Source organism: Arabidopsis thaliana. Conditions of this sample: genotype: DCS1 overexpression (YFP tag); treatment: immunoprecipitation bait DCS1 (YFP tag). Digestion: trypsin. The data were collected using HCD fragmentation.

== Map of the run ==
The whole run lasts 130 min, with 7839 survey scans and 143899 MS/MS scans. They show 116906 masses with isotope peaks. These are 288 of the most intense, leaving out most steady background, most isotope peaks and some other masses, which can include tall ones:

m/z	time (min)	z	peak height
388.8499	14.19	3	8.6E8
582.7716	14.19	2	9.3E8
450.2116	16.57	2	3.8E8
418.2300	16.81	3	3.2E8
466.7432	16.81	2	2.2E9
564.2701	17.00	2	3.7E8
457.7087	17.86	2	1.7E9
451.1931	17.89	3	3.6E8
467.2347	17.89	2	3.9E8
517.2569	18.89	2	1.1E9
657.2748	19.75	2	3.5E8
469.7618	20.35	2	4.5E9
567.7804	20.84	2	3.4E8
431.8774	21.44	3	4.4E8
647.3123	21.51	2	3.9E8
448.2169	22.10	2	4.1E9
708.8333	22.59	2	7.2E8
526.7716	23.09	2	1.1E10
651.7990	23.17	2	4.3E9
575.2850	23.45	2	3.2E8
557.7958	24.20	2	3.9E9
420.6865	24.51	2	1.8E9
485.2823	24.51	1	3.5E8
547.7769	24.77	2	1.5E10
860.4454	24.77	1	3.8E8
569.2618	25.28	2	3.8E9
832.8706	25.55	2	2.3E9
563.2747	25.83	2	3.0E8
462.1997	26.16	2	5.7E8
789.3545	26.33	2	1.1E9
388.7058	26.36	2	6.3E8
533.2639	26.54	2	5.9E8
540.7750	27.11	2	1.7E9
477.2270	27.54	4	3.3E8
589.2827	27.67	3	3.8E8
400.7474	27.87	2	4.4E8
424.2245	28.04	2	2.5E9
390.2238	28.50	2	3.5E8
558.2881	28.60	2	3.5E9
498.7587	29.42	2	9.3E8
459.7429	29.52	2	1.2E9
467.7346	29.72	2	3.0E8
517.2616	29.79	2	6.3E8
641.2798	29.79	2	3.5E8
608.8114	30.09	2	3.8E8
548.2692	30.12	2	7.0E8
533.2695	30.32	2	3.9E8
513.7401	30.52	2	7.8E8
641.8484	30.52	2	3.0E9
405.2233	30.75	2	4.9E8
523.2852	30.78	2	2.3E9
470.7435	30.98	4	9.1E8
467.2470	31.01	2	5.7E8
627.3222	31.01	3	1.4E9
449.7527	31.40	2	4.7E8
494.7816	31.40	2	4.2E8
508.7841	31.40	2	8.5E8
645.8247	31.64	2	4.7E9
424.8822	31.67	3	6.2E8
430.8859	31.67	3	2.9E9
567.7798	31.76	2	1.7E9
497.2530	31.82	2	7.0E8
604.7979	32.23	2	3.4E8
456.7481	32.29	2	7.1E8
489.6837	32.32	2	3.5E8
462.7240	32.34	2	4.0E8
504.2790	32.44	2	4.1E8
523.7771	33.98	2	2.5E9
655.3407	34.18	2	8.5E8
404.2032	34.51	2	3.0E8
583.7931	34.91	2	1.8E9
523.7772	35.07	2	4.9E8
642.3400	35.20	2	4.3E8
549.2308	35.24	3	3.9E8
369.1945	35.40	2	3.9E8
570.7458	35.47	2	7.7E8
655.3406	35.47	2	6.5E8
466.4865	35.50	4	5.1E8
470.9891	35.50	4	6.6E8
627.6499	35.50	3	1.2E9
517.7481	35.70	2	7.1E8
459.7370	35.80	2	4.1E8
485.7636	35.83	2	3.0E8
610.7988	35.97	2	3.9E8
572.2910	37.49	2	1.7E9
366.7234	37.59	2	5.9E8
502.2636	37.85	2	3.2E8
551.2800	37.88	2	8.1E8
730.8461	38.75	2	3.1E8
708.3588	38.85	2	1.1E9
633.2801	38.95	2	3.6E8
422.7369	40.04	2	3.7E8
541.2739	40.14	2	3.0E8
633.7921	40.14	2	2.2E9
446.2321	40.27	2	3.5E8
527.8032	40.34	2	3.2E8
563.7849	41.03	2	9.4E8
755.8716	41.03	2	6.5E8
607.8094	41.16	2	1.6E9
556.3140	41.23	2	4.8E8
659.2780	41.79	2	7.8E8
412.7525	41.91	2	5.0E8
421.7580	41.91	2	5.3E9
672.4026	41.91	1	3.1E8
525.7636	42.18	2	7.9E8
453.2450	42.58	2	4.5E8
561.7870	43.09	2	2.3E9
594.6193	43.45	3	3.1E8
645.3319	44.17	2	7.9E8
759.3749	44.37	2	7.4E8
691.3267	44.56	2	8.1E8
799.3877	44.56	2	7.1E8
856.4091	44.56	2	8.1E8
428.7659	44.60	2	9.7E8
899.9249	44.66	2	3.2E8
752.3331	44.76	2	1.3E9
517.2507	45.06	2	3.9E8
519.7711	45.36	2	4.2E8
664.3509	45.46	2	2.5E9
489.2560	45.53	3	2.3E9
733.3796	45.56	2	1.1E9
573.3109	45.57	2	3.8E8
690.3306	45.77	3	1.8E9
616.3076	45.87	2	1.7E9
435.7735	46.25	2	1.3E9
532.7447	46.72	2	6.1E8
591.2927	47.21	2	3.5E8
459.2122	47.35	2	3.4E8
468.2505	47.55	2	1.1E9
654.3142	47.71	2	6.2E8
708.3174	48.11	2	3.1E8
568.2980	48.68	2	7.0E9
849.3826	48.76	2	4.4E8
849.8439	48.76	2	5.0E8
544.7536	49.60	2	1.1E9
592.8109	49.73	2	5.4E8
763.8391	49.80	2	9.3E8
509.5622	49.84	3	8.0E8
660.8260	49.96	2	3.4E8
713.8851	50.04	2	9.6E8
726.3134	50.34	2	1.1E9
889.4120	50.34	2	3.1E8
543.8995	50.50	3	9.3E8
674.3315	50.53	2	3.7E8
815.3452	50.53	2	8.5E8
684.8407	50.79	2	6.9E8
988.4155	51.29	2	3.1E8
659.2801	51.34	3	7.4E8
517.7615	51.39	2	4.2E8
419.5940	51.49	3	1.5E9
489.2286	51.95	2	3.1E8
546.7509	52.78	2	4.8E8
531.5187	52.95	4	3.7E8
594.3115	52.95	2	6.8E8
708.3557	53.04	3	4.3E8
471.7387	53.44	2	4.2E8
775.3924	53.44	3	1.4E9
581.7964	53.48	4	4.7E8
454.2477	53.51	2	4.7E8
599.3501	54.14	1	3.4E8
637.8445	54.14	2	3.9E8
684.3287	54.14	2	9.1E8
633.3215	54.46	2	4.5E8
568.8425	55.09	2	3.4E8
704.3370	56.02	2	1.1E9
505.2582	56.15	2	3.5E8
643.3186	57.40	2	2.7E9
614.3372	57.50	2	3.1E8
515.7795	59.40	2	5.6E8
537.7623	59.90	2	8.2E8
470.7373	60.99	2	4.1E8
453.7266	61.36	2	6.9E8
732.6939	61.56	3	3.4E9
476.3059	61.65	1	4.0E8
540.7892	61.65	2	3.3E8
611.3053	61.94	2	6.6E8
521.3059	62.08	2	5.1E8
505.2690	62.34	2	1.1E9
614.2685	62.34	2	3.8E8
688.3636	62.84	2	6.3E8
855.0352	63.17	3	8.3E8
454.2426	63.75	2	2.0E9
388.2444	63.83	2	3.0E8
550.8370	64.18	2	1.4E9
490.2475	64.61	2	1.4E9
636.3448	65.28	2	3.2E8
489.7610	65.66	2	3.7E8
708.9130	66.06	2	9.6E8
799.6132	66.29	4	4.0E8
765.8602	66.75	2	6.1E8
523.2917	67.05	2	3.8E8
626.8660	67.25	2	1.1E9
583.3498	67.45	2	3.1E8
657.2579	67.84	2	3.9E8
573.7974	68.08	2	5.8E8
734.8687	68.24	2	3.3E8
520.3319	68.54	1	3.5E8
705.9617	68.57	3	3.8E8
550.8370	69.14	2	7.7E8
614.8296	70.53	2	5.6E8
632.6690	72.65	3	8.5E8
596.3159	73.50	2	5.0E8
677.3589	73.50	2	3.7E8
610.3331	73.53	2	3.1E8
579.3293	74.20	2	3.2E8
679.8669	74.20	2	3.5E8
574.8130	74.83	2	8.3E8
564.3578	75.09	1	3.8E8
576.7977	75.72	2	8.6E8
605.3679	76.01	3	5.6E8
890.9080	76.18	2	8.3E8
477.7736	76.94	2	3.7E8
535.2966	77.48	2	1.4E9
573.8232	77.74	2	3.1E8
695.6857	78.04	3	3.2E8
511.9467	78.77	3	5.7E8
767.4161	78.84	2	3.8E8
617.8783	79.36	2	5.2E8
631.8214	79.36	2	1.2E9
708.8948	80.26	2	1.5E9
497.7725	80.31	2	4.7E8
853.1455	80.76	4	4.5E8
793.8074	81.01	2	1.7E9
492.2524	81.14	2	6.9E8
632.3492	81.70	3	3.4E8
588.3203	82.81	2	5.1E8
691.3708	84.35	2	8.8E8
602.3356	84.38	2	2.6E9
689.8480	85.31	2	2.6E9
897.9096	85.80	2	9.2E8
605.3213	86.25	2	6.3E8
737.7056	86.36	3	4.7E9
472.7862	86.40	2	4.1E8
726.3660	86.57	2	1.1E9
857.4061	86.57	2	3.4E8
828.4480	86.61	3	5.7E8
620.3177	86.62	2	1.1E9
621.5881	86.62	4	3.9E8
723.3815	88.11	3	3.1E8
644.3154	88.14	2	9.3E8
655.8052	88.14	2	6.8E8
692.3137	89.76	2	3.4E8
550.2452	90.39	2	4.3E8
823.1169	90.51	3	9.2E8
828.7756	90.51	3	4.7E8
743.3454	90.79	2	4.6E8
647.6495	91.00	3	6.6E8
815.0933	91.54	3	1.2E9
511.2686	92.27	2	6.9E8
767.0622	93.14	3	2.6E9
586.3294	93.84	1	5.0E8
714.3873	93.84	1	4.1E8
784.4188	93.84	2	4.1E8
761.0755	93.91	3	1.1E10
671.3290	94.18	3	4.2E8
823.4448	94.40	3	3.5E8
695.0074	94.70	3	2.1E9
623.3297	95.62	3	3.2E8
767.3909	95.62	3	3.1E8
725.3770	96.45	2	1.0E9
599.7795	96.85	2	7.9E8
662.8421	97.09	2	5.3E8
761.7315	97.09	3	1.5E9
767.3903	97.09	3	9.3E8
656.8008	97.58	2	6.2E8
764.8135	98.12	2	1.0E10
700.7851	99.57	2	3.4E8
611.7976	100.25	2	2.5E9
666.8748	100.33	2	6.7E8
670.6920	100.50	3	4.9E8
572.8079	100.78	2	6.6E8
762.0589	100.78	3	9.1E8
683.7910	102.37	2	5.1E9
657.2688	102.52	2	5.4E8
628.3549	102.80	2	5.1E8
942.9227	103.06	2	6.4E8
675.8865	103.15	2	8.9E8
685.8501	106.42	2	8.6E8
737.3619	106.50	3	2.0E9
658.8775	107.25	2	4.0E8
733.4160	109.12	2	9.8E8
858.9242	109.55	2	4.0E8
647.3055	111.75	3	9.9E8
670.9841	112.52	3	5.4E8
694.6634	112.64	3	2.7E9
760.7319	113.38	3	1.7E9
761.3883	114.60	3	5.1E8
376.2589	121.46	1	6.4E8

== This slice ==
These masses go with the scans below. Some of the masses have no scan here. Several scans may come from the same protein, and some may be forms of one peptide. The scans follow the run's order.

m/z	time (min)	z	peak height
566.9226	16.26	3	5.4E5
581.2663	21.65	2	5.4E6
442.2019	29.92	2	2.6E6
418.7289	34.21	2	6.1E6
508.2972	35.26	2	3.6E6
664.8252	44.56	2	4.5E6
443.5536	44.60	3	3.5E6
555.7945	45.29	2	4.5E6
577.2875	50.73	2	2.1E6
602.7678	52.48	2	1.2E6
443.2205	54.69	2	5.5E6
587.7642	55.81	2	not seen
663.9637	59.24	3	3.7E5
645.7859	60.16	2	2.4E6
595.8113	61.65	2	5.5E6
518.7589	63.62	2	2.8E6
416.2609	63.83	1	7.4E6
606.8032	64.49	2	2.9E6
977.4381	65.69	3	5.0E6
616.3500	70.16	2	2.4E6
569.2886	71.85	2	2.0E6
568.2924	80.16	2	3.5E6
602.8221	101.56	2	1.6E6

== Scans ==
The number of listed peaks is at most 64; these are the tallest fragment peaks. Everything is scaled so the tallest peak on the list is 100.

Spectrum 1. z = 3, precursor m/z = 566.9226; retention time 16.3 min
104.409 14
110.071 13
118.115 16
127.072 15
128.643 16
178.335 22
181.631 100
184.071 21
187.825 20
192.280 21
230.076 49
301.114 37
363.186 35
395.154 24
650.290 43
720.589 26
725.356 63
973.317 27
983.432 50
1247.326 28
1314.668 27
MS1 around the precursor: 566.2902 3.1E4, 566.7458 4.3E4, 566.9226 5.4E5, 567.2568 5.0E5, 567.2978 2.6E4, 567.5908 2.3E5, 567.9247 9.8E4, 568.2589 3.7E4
Peak identities: y3 = 363.186, y6 = 725.356, y8 = 983.432, y11^2+ = 650.290, b2 = 230.076, b3 = 301.114, immonium H = 110.071
Peptide: NDAVTSQEEPQHSEK
How sure: 90%
Source protein: hypothetical protein (AT9943_LOCUS17127, A0A5S9XY13)

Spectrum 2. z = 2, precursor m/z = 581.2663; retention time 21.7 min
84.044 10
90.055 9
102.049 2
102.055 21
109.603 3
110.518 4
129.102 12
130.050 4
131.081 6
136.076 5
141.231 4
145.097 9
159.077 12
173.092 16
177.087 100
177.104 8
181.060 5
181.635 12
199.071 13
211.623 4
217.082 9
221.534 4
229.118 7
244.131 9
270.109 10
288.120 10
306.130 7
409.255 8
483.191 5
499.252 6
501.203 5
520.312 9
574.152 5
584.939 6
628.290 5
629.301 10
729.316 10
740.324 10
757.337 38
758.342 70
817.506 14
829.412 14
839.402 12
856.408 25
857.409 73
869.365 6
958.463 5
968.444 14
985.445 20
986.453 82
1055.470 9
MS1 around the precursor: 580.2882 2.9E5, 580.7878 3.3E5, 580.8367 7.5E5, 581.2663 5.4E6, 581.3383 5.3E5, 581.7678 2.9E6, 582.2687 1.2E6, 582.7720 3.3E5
Peak identities: y1 = 90.055, y2 = 177.087, y3 = 306.130, b5 = 499.252, b6 = 628.290, b7 = 757.337, b8 = 856.408, b9 = 985.445, y2-H2O = 159.077, y3-H2O = 288.120, immonium E-H2O = 84.044, immonium E = 102.055
Peptide: KGPSEEEVESA
How sure: 99%
Source protein: Probable mitochondrial saccharopine dehydrogenase-like oxidoreductase At5g39410 (At5g39410, Q8LGI2)

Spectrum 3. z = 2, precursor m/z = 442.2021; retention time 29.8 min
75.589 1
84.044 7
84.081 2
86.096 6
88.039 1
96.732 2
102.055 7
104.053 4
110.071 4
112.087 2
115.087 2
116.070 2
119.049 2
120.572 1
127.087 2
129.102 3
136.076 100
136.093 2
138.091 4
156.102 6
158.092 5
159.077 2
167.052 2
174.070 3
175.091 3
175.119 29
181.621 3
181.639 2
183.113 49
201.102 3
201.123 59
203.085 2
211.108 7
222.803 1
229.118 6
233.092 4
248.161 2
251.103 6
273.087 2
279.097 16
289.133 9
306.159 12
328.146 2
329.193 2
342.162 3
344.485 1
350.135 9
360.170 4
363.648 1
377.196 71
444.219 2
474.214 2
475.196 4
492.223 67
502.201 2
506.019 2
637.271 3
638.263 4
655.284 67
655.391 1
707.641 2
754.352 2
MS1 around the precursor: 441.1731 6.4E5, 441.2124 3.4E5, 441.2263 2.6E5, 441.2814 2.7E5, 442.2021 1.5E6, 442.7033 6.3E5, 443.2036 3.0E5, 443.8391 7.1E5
Peak identities: y1 = 175.119, y2 = 306.159, y3 = 377.196, y4 = 492.223, y5 = 655.284, y5^2+ = 328.146, y6 = 754.352, b2 = 229.118, y1-NH3 = 158.092, y2-NH3 = 289.133, y3-NH3 = 360.170, y4-H2O = 474.214, y4-NH3 = 475.196, y5-H2O = 637.271, y5-NH3 = 638.263, b2-H2O = 211.108, a1 = 102.055, a2 = 201.123, internal AM-CO = 175.091, internal AM = 203.085, internal YD-CO = 251.103, internal YD = 279.097, internal YDA = 350.135, immonium E-H2O = 84.044, immonium D = 88.039, immonium M = 104.053, immonium R-NH3 = 112.087, immonium Y = 136.076
Peptide: EVYDAMR
How sure: 99%
Source protein: Eukaryotic translation initiation factor 3 subunit C (TIF3C1, O49160)

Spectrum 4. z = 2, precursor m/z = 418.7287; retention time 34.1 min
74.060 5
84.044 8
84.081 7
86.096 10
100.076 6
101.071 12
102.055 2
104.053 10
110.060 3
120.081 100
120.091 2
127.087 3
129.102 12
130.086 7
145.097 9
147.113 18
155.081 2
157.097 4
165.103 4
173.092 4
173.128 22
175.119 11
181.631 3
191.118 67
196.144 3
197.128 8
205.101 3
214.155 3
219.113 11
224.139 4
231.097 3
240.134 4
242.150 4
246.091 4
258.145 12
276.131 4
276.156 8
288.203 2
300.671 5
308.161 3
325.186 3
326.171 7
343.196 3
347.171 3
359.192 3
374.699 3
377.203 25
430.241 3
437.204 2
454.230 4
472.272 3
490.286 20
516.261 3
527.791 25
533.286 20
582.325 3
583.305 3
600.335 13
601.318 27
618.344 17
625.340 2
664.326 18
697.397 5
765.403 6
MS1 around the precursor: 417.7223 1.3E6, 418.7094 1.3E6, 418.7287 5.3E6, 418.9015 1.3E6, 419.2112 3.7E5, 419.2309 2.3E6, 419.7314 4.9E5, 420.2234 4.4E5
Peak identities: y1 = 147.113, y2 = 276.156, y3 = 377.203, y4 = 490.286, y5 = 618.344, b2 = 219.113, b3 = 347.171, y1-H2O = 129.102, y1-NH3 = 130.086, y2-H2O = 258.145, y3-H2O = 359.192, y4-H2O = 472.272, y5-H2O = 600.335, y5-NH3 = 601.318, y5-H2O^2+ = 300.671, y6-NH3^2+ = 374.699, a2 = 191.118, internal QL-CO = 214.155, internal TE = 231.097, internal QL = 242.150, internal QLT-H2O = 325.186, internal QLT = 343.196, immonium T = 74.060, immonium E-H2O = 84.044, immonium K-NH3 = 84.081, immonium L/I = 86.096, immonium Q = 101.071, immonium E = 102.055, immonium F = 120.081
Peptide: AFQLTEK
How sure: 95%
Source protein: Eukaryotic translation initiation factor 3 subunit C (TIF3C1, O49160)

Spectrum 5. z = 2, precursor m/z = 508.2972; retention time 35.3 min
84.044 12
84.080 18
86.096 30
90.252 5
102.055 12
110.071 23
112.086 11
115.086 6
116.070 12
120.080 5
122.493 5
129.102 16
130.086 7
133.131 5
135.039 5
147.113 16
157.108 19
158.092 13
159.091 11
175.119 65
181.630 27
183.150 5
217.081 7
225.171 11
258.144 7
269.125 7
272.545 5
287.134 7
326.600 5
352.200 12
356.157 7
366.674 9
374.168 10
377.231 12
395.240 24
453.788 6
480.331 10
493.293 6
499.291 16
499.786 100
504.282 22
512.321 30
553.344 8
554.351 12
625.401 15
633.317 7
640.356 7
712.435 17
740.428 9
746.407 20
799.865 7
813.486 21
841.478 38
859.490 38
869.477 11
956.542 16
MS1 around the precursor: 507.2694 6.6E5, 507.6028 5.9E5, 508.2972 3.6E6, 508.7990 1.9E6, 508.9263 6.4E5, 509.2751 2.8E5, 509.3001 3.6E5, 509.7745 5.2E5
Peak identities: y1 = 175.119, y4 = 504.282, y5 = 633.317, y6 = 746.407, y7 = 859.490, b4 = 512.321, b5 = 625.401, b6 = 712.435, b7 = 841.478, y1-H2O = 157.108, y1-NH3 = 158.092, y2-NH3 = 287.134, y3-NH3 = 374.168, a7 = 813.486, parent-H2O^2+ = 499.291, parent-NH3^2+ = 499.786, internal SE = 217.081, immonium E-H2O = 84.044, immonium L/I = 86.096, immonium E = 102.055, immonium R-NH3 = 112.086
Peptide: RLLEISER
How sure: 99%
Source protein: Eukaryotic translation initiation factor 3 subunit C (TIF3C1, O49160) (or a close relative)

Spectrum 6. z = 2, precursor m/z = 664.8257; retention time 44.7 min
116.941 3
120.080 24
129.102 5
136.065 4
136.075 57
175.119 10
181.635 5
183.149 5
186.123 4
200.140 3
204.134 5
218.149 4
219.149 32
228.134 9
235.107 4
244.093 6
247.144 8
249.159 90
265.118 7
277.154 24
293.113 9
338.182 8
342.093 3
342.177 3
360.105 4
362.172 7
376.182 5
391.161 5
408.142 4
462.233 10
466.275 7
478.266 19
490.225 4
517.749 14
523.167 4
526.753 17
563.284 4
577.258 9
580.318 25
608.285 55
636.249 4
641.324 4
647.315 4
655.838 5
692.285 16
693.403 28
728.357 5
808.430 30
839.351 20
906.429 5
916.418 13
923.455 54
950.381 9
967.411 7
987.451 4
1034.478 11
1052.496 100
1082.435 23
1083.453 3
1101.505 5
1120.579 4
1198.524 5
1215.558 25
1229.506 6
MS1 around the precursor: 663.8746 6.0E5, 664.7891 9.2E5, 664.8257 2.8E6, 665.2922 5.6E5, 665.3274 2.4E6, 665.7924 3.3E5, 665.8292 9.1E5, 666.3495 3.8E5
Peak identities: y1 = 175.119, y2 = 338.182, y3 = 466.275, y4 = 580.318, y5 = 693.403, y6 = 808.430, y7 = 923.455, y7^2+ = 462.233, y8 = 1052.496, y8^2+ = 526.753, y9 = 1215.558, y9^2+ = 608.285, b2 = 277.154, b5 = 636.249, y7-NH3 = 906.429, y8-H2O^2+ = 517.749, y9-NH3 = 1198.524, a2 = 249.159, internal IN-CO = 200.140, internal IN = 228.134, internal YE-CO = 265.118, internal YE = 293.113, internal EDD-H2O = 342.093, internal EDD = 360.105, internal YED = 408.142, internal YEDD = 523.167, immonium Y = 136.075
Peptide: LYEDDINKYR
How sure: 99%
Source protein: Eukaryotic translation initiation factor 3 subunit C (TIF3C1, O49160)

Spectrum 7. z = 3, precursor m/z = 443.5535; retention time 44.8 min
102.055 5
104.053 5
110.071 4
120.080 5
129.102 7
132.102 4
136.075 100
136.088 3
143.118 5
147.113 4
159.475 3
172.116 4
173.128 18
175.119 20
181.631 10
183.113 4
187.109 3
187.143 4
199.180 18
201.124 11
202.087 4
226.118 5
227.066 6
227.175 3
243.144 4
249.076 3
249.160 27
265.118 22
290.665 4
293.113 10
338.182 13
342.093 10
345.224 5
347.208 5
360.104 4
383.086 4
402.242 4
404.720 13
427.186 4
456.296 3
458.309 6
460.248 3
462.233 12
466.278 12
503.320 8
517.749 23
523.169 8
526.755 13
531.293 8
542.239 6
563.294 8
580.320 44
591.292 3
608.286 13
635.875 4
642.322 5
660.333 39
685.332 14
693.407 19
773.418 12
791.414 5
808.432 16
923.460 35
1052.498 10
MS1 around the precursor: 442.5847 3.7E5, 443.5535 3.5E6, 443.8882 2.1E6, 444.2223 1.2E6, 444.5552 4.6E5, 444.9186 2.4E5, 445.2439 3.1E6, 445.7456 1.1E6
The same neutral mass as scan 6, in a different charge state and at about the same time. The peaks in common include scan 6's y4, y5, y6, y7, y7^2+, y8, y8^2+ and y9^2+.
Peak identities: y1 = 175.119, y2 = 338.182, y3 = 466.278, y4 = 580.320, y4^2+ = 290.665, y5 = 693.407, y5^2+ = 347.208, y6 = 808.432, y6^2+ = 404.720, y7 = 923.460, y7^2+ = 462.233, y8 = 1052.498, y8^2+ = 526.755, y9^2+ = 608.286, y4-NH3 = 563.294, y8-H2O^2+ = 517.749, a2 = 249.160, internal NK = 243.144, internal YE-CO = 265.118, internal YE = 293.113, internal EDD-H2O = 342.093, internal EDD = 360.104, internal YEDD = 523.169, immonium E = 102.055, immonium Y = 136.075
Peptide: LYEDDINKYR
How sure: 99%
Source protein: Eukaryotic translation initiation factor 3 subunit C (TIF3C1, O49160)

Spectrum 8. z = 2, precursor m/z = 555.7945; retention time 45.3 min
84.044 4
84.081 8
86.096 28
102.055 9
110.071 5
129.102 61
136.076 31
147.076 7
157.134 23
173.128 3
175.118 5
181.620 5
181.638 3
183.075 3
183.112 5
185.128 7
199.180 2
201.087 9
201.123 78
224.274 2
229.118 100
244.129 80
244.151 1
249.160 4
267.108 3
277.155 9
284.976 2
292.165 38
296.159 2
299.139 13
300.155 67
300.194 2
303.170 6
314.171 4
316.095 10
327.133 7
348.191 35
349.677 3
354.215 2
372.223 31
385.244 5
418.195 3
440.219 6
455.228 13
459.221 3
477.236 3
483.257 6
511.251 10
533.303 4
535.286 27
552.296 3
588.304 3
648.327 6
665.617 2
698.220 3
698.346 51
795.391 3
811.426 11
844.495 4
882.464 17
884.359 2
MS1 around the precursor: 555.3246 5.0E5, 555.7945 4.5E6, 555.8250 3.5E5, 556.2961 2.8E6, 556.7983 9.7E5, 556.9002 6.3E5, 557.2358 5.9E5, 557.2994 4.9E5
Peak identities: y1 = 147.076, y2 = 244.129, y3 = 372.223, y4 = 535.286, y5 = 698.346, y5^2+ = 349.677, y6 = 811.426, y7 = 882.464, b2 = 229.118, b3 = 300.155, y3-H2O = 354.215, a2 = 201.123, internal AI-CO = 157.134, internal EA-H2O = 183.075, internal AI = 185.128, internal EA = 201.087, internal IY-CO = 249.160, internal IY = 277.155, internal YK = 292.165, internal EAI-H2O = 296.159, internal YY-CO = 299.139, internal EAI = 314.171, internal YY = 327.133, internal AIY = 348.191, internal IYY = 440.219, internal YYK = 455.228, internal EAIY = 477.236, internal AIYY = 511.251, immonium E-H2O = 84.044, immonium K-NH3 = 84.081, immonium L/I = 86.096, immonium E = 102.055, immonium Y = 136.076
Peptide: VEAIYYKPQ
How sure: 99%
Source protein: Eukaryotic translation initiation factor 3 subunit C (TIF3C1, O49160)

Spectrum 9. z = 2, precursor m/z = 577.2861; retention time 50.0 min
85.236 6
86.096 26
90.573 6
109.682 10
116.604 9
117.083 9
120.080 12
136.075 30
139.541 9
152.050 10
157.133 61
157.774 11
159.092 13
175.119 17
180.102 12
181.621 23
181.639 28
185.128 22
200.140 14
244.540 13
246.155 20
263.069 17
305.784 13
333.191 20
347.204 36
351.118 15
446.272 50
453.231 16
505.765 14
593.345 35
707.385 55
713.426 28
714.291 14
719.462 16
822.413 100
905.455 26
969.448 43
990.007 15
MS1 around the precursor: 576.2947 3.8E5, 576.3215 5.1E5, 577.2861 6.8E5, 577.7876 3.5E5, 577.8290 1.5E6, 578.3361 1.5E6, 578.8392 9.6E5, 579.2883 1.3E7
Peak identities: y1 = 175.119, y2 = 246.155, y3 = 347.204, y4 = 446.272, y5 = 593.345, y6 = 707.385, y7 = 822.413, y8 = 969.448, b2 = 185.128, a2 = 157.133, internal M(ox)D = 263.069, immonium L/I = 86.096, immonium F = 120.080
Peptide: ALM(ox)DNFVTAR
How sure: 99%
Source protein: Eukaryotic translation initiation factor 3 subunit C (TIF3C1, O49160)

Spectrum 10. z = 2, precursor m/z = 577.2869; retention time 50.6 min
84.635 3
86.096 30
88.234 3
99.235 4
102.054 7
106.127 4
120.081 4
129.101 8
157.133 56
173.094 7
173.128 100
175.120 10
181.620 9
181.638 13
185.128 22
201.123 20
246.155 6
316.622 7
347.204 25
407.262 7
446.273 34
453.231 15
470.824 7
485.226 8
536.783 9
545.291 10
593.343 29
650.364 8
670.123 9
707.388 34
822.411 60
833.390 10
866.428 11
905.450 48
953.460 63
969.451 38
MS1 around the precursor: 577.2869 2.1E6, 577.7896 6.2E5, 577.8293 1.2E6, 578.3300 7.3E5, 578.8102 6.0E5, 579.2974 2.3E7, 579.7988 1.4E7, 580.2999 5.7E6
The same precursor as scan 9. Shared peaks include scan 9's y1, y2, y3, y4, y5, y6, y7 and y8.
Peak identities: y1 = 175.120, y2 = 246.155, y3 = 347.204, y4 = 446.273, y5 = 593.343, y6 = 707.388, y7 = 822.411, y8 = 969.451, y8^2+ = 485.226, b2 = 185.128, y8-CH4SO = 905.450, y8-CH4SO^2+ = 453.231, a2 = 157.133, parent-CH4SO^2+ = 545.291, internal TA = 173.094, internal VT-CO = 173.128, internal VT = 201.123, immonium L/I = 86.096, immonium F = 120.081
Peptide: ALM(ox)DNFVTAR
How sure: 99%
Source protein: Eukaryotic translation initiation factor 3 subunit C (TIF3C1, O49160)

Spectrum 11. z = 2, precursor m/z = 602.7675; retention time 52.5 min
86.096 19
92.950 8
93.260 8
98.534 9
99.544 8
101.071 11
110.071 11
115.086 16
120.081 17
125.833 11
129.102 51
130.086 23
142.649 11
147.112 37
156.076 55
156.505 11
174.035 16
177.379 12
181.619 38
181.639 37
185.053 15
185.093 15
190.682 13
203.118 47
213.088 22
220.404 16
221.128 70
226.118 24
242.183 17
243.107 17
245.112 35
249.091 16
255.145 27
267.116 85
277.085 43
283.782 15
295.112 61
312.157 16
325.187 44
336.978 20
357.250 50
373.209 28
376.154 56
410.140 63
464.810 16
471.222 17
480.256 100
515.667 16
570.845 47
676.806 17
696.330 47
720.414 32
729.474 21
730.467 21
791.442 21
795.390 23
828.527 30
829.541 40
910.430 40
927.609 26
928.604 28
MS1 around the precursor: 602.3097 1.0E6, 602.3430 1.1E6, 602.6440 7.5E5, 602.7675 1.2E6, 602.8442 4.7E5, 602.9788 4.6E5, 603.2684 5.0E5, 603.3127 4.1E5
Peak identities: y1 = 156.076, y2 = 255.145, y4 = 480.256, y6 = 696.330, y7 = 795.390, y8 = 910.430, b2 = 295.112, b3 = 410.140, a2 = 267.116, internal PQV = 325.187, immonium Q = 101.071, immonium H = 110.071, immonium F = 120.081
Peptide: M(ox)FDVSEPQVH
How sure: 99%
Source protein: Eukaryotic translation initiation factor 3 subunit C (TIF3C1, O49160)

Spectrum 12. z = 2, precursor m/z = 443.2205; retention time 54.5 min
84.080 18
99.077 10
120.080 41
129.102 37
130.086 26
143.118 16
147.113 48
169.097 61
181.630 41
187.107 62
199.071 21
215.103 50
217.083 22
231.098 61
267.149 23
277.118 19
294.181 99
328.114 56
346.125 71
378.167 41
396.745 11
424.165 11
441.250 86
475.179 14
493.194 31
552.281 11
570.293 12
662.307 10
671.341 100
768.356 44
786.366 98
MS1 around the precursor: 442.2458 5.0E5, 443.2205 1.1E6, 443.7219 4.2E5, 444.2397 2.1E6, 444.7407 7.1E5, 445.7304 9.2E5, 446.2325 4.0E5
Peak identities: y1 = 147.113, y2 = 294.181, y3 = 441.250, y4 = 570.293, y5 = 671.341, y6 = 786.366, b2 = 215.103, y1-H2O = 129.102, y1-NH3 = 130.086, y4-H2O = 552.281, y6-H2O = 768.356, a2 = 187.107, internal DT-H2O = 199.071, internal DT = 217.083, internal TE = 231.098, internal EF = 277.118, internal DTE-H2O = 328.114, internal DTE = 346.125, internal TEF = 378.167, internal DTEF = 493.194, immonium K-NH3 = 84.080, immonium F = 120.080
Peptide: VDTEFFK
How sure: 99%
Source protein: Eukaryotic translation initiation factor 3 subunit C (TIF3C1, O49160)

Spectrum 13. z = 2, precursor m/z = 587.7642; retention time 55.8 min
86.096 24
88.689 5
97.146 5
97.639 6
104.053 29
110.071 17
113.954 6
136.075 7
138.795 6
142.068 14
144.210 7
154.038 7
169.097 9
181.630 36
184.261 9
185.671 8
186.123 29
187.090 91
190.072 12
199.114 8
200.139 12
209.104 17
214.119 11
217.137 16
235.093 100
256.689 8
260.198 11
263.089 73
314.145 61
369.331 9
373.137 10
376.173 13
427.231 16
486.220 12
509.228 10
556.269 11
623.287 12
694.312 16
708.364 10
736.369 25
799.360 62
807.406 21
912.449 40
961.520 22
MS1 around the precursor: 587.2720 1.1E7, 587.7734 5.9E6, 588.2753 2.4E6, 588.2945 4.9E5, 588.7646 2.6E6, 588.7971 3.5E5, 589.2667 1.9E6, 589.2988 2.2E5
Peak identities: y3 = 314.145, y4 = 427.231, y5 = 556.269, y7 = 799.360, y8 = 912.449, b2 = 263.089, b3 = 376.173, a2 = 235.093, internal HA = 209.104, internal NEE = 373.137, internal INEE = 486.220, immonium L/I = 86.096, immonium M = 104.053, immonium H = 110.071
Peptide: MMINEELHAS
How sure: 99%
Source protein: Eukaryotic translation initiation factor 3 subunit C (TIF3C1, O49160)

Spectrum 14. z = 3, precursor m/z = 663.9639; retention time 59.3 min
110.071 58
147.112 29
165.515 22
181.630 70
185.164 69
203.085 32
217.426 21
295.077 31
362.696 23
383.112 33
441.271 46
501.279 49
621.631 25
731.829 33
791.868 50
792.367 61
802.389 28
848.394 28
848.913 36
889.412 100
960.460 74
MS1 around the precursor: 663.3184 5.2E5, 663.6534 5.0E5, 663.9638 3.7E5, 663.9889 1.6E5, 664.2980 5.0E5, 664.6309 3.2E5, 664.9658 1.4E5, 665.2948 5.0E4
Peak identities: y4 = 501.279, y6 = 802.389, y7 = 889.412, y8 = 960.460, y13^2+ = 791.868, y14^2+ = 848.394, b2 = 295.077, immonium H = 110.071, y13^2+ M+1 = 792.367
Peptide: M(ox)M(ox)INEELHASWDQPTR
How sure: 90%
Source protein: Eukaryotic translation initiation factor 3 subunit C (TIF3C1, O49160)

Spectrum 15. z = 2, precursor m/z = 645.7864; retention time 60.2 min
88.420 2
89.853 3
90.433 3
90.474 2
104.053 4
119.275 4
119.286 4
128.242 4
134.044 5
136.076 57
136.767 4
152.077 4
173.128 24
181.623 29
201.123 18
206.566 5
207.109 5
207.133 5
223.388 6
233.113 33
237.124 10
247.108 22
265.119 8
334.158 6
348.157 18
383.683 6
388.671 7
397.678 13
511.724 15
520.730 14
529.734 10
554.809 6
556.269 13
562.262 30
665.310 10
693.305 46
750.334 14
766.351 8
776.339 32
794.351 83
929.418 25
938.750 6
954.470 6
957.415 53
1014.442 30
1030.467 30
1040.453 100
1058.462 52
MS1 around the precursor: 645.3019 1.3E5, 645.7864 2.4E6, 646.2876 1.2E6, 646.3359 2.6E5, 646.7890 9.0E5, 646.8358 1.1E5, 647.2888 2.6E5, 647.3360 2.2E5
Peak identities: y1 = 134.044, y2 = 233.113, y3 = 334.158, b4 = 562.262, b5 = 693.305, b6 = 794.351, b6^2+ = 397.678, b7 = 957.415, b8 = 1058.462, b8^2+ = 529.734, b6-H2O = 776.339, b6-H2O^2+ = 388.671, b8-H2O = 1040.453, b8-H2O^2+ = 520.730, a5 = 665.310, a6 = 766.351, a7 = 929.418, a8 = 1030.467, internal TV-CO = 173.128, internal TV = 201.123, internal TY-CO = 237.124, internal TY-H2O = 247.108, internal TY = 265.119, immonium M = 104.053, immonium Y = 136.076
Peptide: RFEEMTYTVD
How sure: 99%
Source protein: Eukaryotic translation initiation factor 3 subunit C (TIF3C1, O49160)

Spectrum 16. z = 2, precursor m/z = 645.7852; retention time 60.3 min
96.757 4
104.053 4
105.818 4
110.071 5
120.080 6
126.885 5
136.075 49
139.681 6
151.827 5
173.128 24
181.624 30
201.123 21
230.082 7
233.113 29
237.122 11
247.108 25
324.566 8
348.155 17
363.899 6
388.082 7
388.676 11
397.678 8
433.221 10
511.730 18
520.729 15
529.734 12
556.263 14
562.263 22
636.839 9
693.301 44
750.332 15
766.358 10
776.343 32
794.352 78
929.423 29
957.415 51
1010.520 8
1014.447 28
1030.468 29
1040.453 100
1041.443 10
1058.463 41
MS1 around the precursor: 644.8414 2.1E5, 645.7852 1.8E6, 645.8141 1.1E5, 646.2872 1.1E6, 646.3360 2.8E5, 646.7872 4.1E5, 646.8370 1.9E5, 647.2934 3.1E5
The same precursor as scan 15 and at about the same time. Shared peaks include scan 15's b4, b5, b6, b6^2+, b7, b8, b8^2+ and y2.
Peak identities: y2 = 233.113, b3 = 433.221, b4 = 562.263, b5 = 693.301, b6 = 794.352, b6^2+ = 397.678, b7 = 957.415, b8 = 1058.463, b8^2+ = 529.734, b6-H2O = 776.343, b6-H2O^2+ = 388.676, b8-H2O = 1040.453, b8-NH3 = 1041.443, b8-H2O^2+ = 520.729, a6 = 766.358, a7 = 929.423, a8 = 1030.468, internal TV-CO = 173.128, internal TV = 201.123, immonium M = 104.053, immonium F = 120.080, immonium Y = 136.075
Peptide: RFEEMTYTVD
How sure: 99%
Source protein: Eukaryotic translation initiation factor 3 subunit C (TIF3C1, O49160)

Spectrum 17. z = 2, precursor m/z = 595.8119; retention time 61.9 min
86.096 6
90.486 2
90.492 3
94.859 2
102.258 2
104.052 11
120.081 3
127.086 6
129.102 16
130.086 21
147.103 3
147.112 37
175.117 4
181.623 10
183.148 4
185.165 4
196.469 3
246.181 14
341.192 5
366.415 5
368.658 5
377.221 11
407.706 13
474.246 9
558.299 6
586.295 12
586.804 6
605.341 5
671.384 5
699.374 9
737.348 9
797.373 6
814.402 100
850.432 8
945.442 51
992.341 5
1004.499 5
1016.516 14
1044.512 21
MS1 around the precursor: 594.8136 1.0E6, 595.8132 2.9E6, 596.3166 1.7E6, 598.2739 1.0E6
Peak identities: y1 = 147.112, y2 = 246.181, y3 = 377.221, b5 = 586.295, b6 = 699.374, b7 = 814.402, b7^2+ = 407.706, b8 = 945.442, b9 = 1044.512, y1-H2O = 129.102, y1-NH3 = 130.086, b6-H2O^2+ = 341.192, b7-NH3 = 797.373, a5 = 558.299, a6 = 671.384, a9 = 1016.516, parent-H2O^2+ = 586.804, immonium L/I = 86.096, immonium M = 104.052
Peptide: NRDSILDMVK
How sure: 99%
Source protein: Eukaryotic translation initiation factor 3 subunit C (TIF3C1, O49160)

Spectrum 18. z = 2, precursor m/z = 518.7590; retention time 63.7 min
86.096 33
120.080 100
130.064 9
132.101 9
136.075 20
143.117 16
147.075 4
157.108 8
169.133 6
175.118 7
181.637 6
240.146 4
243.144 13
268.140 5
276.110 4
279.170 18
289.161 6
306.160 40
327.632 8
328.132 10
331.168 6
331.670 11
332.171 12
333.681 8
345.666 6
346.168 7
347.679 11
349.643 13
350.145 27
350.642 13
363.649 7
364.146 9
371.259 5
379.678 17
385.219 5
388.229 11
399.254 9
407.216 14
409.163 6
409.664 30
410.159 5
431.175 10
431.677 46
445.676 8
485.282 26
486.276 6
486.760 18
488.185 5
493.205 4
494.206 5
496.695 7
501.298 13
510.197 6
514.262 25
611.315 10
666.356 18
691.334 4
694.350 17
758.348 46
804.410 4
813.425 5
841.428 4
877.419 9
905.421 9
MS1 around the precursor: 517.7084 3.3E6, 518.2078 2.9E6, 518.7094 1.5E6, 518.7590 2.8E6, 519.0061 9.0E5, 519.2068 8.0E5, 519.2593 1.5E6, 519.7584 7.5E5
Peak identities: y1 = 132.101, y2 = 279.170, b3 = 385.219, b4 = 514.262, b5 = 611.315, b5^2+ = 306.160, b6 = 758.348, b6^2+ = 379.678, b7 = 905.421, b6-CH4SO = 694.350, a7 = 877.419, parent-CH4SO^2+ = 486.760, immonium L/I = 86.096, immonium F = 120.080
Peptide: LRDEPM(ox)FL
How sure: 95%
Source protein: Eukaryotic translation initiation factor 3 subunit C (TIF3C1, O49160)

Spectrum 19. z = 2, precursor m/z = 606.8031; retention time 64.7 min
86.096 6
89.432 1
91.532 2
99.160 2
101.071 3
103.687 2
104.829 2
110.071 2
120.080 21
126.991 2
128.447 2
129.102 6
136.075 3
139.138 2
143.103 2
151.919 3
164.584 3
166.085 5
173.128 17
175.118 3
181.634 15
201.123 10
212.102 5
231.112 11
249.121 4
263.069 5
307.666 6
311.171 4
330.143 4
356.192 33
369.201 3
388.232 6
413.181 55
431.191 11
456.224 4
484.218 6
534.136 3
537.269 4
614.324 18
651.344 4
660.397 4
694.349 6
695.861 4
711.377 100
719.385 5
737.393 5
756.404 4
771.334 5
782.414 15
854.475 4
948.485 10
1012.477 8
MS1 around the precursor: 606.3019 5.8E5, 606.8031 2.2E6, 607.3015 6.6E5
Peak identities: y1 = 175.118, y3 = 388.232, y5 = 614.324, y5^2+ = 307.666, y6 = 711.377, y6^2+ = 356.192, y7 = 782.414, b3 = 330.143, b4 = 431.191, y6-NH3 = 694.349, b4-H2O = 413.181, b5-H2O = 484.218, internal FT-H2O = 231.112, internal FT = 249.121, internal PPENV = 537.269, immonium Q = 101.071, immonium F = 120.080
Peptide: (pyro)-QAFTAPPENVR
How sure: 99%
Source protein: Eukaryotic translation initiation factor 3 subunit C (TIF3C1, O49160)

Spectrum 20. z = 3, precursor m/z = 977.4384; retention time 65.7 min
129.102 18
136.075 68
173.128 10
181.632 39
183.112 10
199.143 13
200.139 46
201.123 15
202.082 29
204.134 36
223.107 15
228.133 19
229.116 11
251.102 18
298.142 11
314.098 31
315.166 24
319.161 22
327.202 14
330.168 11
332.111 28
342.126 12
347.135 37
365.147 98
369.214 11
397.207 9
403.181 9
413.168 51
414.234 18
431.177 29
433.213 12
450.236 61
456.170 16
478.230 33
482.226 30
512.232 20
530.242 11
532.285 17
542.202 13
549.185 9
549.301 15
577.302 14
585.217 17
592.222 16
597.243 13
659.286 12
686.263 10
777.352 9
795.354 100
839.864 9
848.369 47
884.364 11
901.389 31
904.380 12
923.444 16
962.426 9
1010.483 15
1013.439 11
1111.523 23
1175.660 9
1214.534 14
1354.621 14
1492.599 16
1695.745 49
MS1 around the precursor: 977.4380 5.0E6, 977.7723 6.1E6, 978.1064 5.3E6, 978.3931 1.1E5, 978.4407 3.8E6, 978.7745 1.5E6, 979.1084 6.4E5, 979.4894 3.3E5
Peak identities: y2 = 204.134, y3 = 319.161, y4 = 482.226, y5 = 597.243, y7 = 795.354, y8 = 923.444, y9 = 1010.483, y10 = 1111.523, y12 = 1354.621, y15 = 1695.745, y15^2+ = 848.369, y17^2+ = 962.426, b2 = 251.102, b3 = 365.147, b4 = 478.230, b5 = 577.302, y1-H2O = 129.102, y7-H2O = 777.352, y15-NH3^2+ = 839.864, y16-NH3^2+ = 904.380, b3-H2O = 347.135, a2 = 223.107, a4 = 450.236, a5 = 549.301, internal TV-CO = 173.128, internal TV-H2O = 183.112, internal VV = 199.143, internal NI-CO = 200.139, internal TV = 201.123, internal SN = 202.082, internal NI = 228.133, internal VE = 229.116, internal DDT-H2O = 314.098, internal SNI = 315.166, internal NIV = 327.202, internal TVE = 330.168, internal DDT = 332.111, internal SNIV = 414.234, internal VDDT = 431.177, internal PDEN = 456.170, internal PDENE = 585.217, internal PTDYD = 592.222, internal PDENET = 686.263, immonium Y = 136.075
Peptide: YSNIVVDDTVEPDENETSKPTDYDGK
How sure: 99%
Source protein: Eukaryotic translation initiation factor 3 subunit C (TIF3C1, O49160)

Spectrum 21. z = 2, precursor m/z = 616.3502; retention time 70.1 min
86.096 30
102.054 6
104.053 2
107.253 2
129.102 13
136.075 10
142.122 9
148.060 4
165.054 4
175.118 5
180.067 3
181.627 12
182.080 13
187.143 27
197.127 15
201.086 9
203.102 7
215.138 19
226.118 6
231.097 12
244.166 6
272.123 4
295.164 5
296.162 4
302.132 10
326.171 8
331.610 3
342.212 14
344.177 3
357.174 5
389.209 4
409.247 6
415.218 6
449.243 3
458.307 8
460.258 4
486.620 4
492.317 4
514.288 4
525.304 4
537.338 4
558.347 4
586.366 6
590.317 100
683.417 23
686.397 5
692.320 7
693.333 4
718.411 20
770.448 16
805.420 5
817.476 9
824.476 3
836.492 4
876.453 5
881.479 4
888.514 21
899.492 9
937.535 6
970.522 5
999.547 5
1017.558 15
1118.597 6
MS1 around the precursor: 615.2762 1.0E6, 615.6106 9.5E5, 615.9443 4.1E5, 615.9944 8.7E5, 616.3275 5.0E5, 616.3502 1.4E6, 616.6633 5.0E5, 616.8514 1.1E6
Peak identities: y1 = 182.080, y2 = 295.164, y5 = 590.317, y6 = 718.411, y7 = 817.476, y7^2+ = 409.247, y8 = 888.514, y9 = 1017.558, y10 = 1118.597, b2 = 215.138, b3 = 344.177, b4 = 415.218, b5 = 514.288, b8 = 836.492, b9 = 937.535, y9-H2O = 999.547, b2-H2O = 197.127, b3-H2O = 326.171, b9-H2O^2+ = 460.258, a2 = 187.143, internal EA = 201.086, internal TE-CO = 203.102, internal TE = 231.097, internal PPT = 296.162, internal TEA = 302.132, immonium L/I = 86.096, immonium E = 102.054, immonium Y = 136.075
Peptide: ITEAVKPPTLY
How sure: 99%
Source protein: Eukaryotic translation initiation factor 3 subunit C (TIF3C1, O49160)

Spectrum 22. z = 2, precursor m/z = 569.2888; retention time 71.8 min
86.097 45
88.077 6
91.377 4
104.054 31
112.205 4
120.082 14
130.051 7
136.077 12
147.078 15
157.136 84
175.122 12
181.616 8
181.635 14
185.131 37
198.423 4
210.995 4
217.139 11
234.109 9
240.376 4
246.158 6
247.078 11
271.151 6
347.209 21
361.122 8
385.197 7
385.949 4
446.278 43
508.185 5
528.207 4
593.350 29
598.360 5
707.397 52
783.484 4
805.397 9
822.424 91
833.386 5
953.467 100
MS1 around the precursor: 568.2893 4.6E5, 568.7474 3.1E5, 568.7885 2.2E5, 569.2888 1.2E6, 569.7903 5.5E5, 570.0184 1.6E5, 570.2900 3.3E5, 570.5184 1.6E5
Relative to scan 9, the neutral mass is about 15.99 Da lighter. The peaks in common include scan 9's b2, y1, y2, y3, y4, y5, y6 and y7. Shifted by that mass: that scan's y8 to 953.467.
Peak identities: y1 = 175.122, y2 = 246.158, y3 = 347.209, y4 = 446.278, y5 = 593.350, y6 = 707.397, y7 = 822.424, y8 = 953.467, b2 = 185.131, y7-NH3 = 805.397, a2 = 157.136, internal MD = 247.078, internal MDN = 361.122, immonium L/I = 86.097, immonium M = 104.054, immonium F = 120.082
Peptide: ALMDNFVTAR
How sure: 99%
Source protein: Eukaryotic translation initiation factor 3 subunit C (TIF3C1, O49160)

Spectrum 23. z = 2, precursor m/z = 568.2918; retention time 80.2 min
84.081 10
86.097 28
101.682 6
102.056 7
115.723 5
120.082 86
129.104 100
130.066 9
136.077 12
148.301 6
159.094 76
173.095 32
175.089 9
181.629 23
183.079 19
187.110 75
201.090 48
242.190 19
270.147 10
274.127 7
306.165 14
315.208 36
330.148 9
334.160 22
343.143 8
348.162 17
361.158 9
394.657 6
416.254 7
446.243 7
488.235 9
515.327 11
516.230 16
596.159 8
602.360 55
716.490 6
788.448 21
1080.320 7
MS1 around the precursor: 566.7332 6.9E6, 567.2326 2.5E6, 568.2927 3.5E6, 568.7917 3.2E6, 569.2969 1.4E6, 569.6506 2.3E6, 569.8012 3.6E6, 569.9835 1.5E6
Peak identities: y2 = 187.110, y3 = 315.208, y5 = 515.327, y6 = 602.360, y7 = 788.448, b2 = 201.090, b3 = 348.162, b2-H2O = 183.079, b3-H2O = 330.148, b4-H2O = 516.230, a1 = 102.056, a2 = 173.095, internal IK = 242.190, internal FW-CO = 306.165, internal FW = 334.160, internal WSS-H2O = 343.143, internal WSS = 361.158, internal SSIK = 416.254, immonium K-NH3 = 84.081, immonium L/I = 86.097, immonium F = 120.082, immonium W = 159.094
Peptide: EAFWSSIKPA
How sure: 99%
Source protein: Probable mitochondrial saccharopine dehydrogenase-like oxidoreductase At5g39410 (At5g39410, Q8LGI2)

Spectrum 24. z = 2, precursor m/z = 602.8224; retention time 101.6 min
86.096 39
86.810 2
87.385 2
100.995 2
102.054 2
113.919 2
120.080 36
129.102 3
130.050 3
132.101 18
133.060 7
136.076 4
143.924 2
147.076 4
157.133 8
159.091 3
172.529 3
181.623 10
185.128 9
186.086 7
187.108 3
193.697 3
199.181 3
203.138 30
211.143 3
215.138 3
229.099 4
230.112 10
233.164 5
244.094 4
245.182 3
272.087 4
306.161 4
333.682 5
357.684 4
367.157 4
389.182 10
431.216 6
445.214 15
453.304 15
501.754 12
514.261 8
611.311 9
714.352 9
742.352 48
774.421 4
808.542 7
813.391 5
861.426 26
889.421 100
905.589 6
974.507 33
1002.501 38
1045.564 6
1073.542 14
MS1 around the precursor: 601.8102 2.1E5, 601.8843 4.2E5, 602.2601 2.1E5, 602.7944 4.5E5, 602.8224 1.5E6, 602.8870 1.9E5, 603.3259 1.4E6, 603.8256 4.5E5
Against scan 18, the neutral mass is about 168.13 Da heavier. Recurring here: that scan's b4, b5, b5^2+ and y1. Shifted by that mass: scan 18's b7 to 1073.542 (b9 here).
Peak identities: y1 = 132.101, y2 = 203.138, b4 = 514.261, b5 = 611.311, b5^2+ = 306.161, b6 = 742.352, b7 = 889.421, b7^2+ = 445.214, b8 = 1002.501, b8^2+ = 501.754, b9 = 1073.542, y2-H2O = 185.128, a6 = 714.352, a7 = 861.426, a8 = 974.507, internal PM = 229.099, immonium L/I = 86.096, immonium E = 102.054, immonium F = 120.080
Peptide: LRDEPMFLAL
How sure: 99%
Source protein: Eukaryotic translation initiation factor 3 subunit C (TIF3C1, O49160)

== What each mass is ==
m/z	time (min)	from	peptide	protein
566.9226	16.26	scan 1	NDAVTSQEEPQHSEK	hypothetical protein (A0A5S9XY13)
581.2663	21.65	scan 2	KGPSEEEVESA	At5g39410
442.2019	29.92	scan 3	EVYDAMR	TIF3C1
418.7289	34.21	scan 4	AFQLTEK	TIF3C1
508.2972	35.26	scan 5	RLLEISER	TIF3C1 (or a close relative)
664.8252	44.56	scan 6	LYEDDINKYR	TIF3C1
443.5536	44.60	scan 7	LYEDDINKYR	TIF3C1
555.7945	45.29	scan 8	VEAIYYKPQ	TIF3C1
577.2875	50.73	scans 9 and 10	ALM(ox)DNFVTAR	TIF3C1
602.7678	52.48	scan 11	M(ox)FDVSEPQVH	TIF3C1
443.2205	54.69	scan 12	VDTEFFK	TIF3C1
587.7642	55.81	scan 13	MMINEELHAS	TIF3C1
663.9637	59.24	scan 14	M(ox)M(ox)INEELHASWDQPTR	TIF3C1
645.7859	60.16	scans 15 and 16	RFEEMTYTVD	TIF3C1
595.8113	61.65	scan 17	NRDSILDMVK	TIF3C1
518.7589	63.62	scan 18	LRDEPM(ox)FL	TIF3C1
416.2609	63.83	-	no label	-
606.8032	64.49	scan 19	(pyro)-QAFTAPPENVR	TIF3C1
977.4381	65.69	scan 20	YSNIVVDDTVEPDENETSKPTDYDGK	TIF3C1
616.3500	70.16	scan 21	ITEAVKPPTLY	TIF3C1
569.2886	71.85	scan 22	ALMDNFVTAR	TIF3C1
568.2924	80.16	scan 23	EAFWSSIKPA	At5g39410
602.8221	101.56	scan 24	LRDEPMFLAL	TIF3C1

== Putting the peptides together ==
- Scans 2 and 23: 2 peptides of Probable mitochondrial saccharopine dehydrogenase-like oxidoreductase At5g39410 (At5g39410, Q8LGI2). These scans cover residues 285-294 and 346-356 of its 454 residues.
- Scans 3, 4, 5, 6, 7, 8, 9, 10, 11, 12, 13, 14, 15, 16, 17, 18, 19, 20, 21, 22 and 24: 17 peptides of Eukaryotic translation initiation factor 3 subunit C (TIF3C1, O49160). These scans cover residues 59-68, 99-109, 154-163, 324-349, 363-369, 385-394, 419-434, 508-517, 647-665, 698-707, 737-746, 752-767 and 783-789 of its 900 residues. 1 of the peptides could also come from a close relative.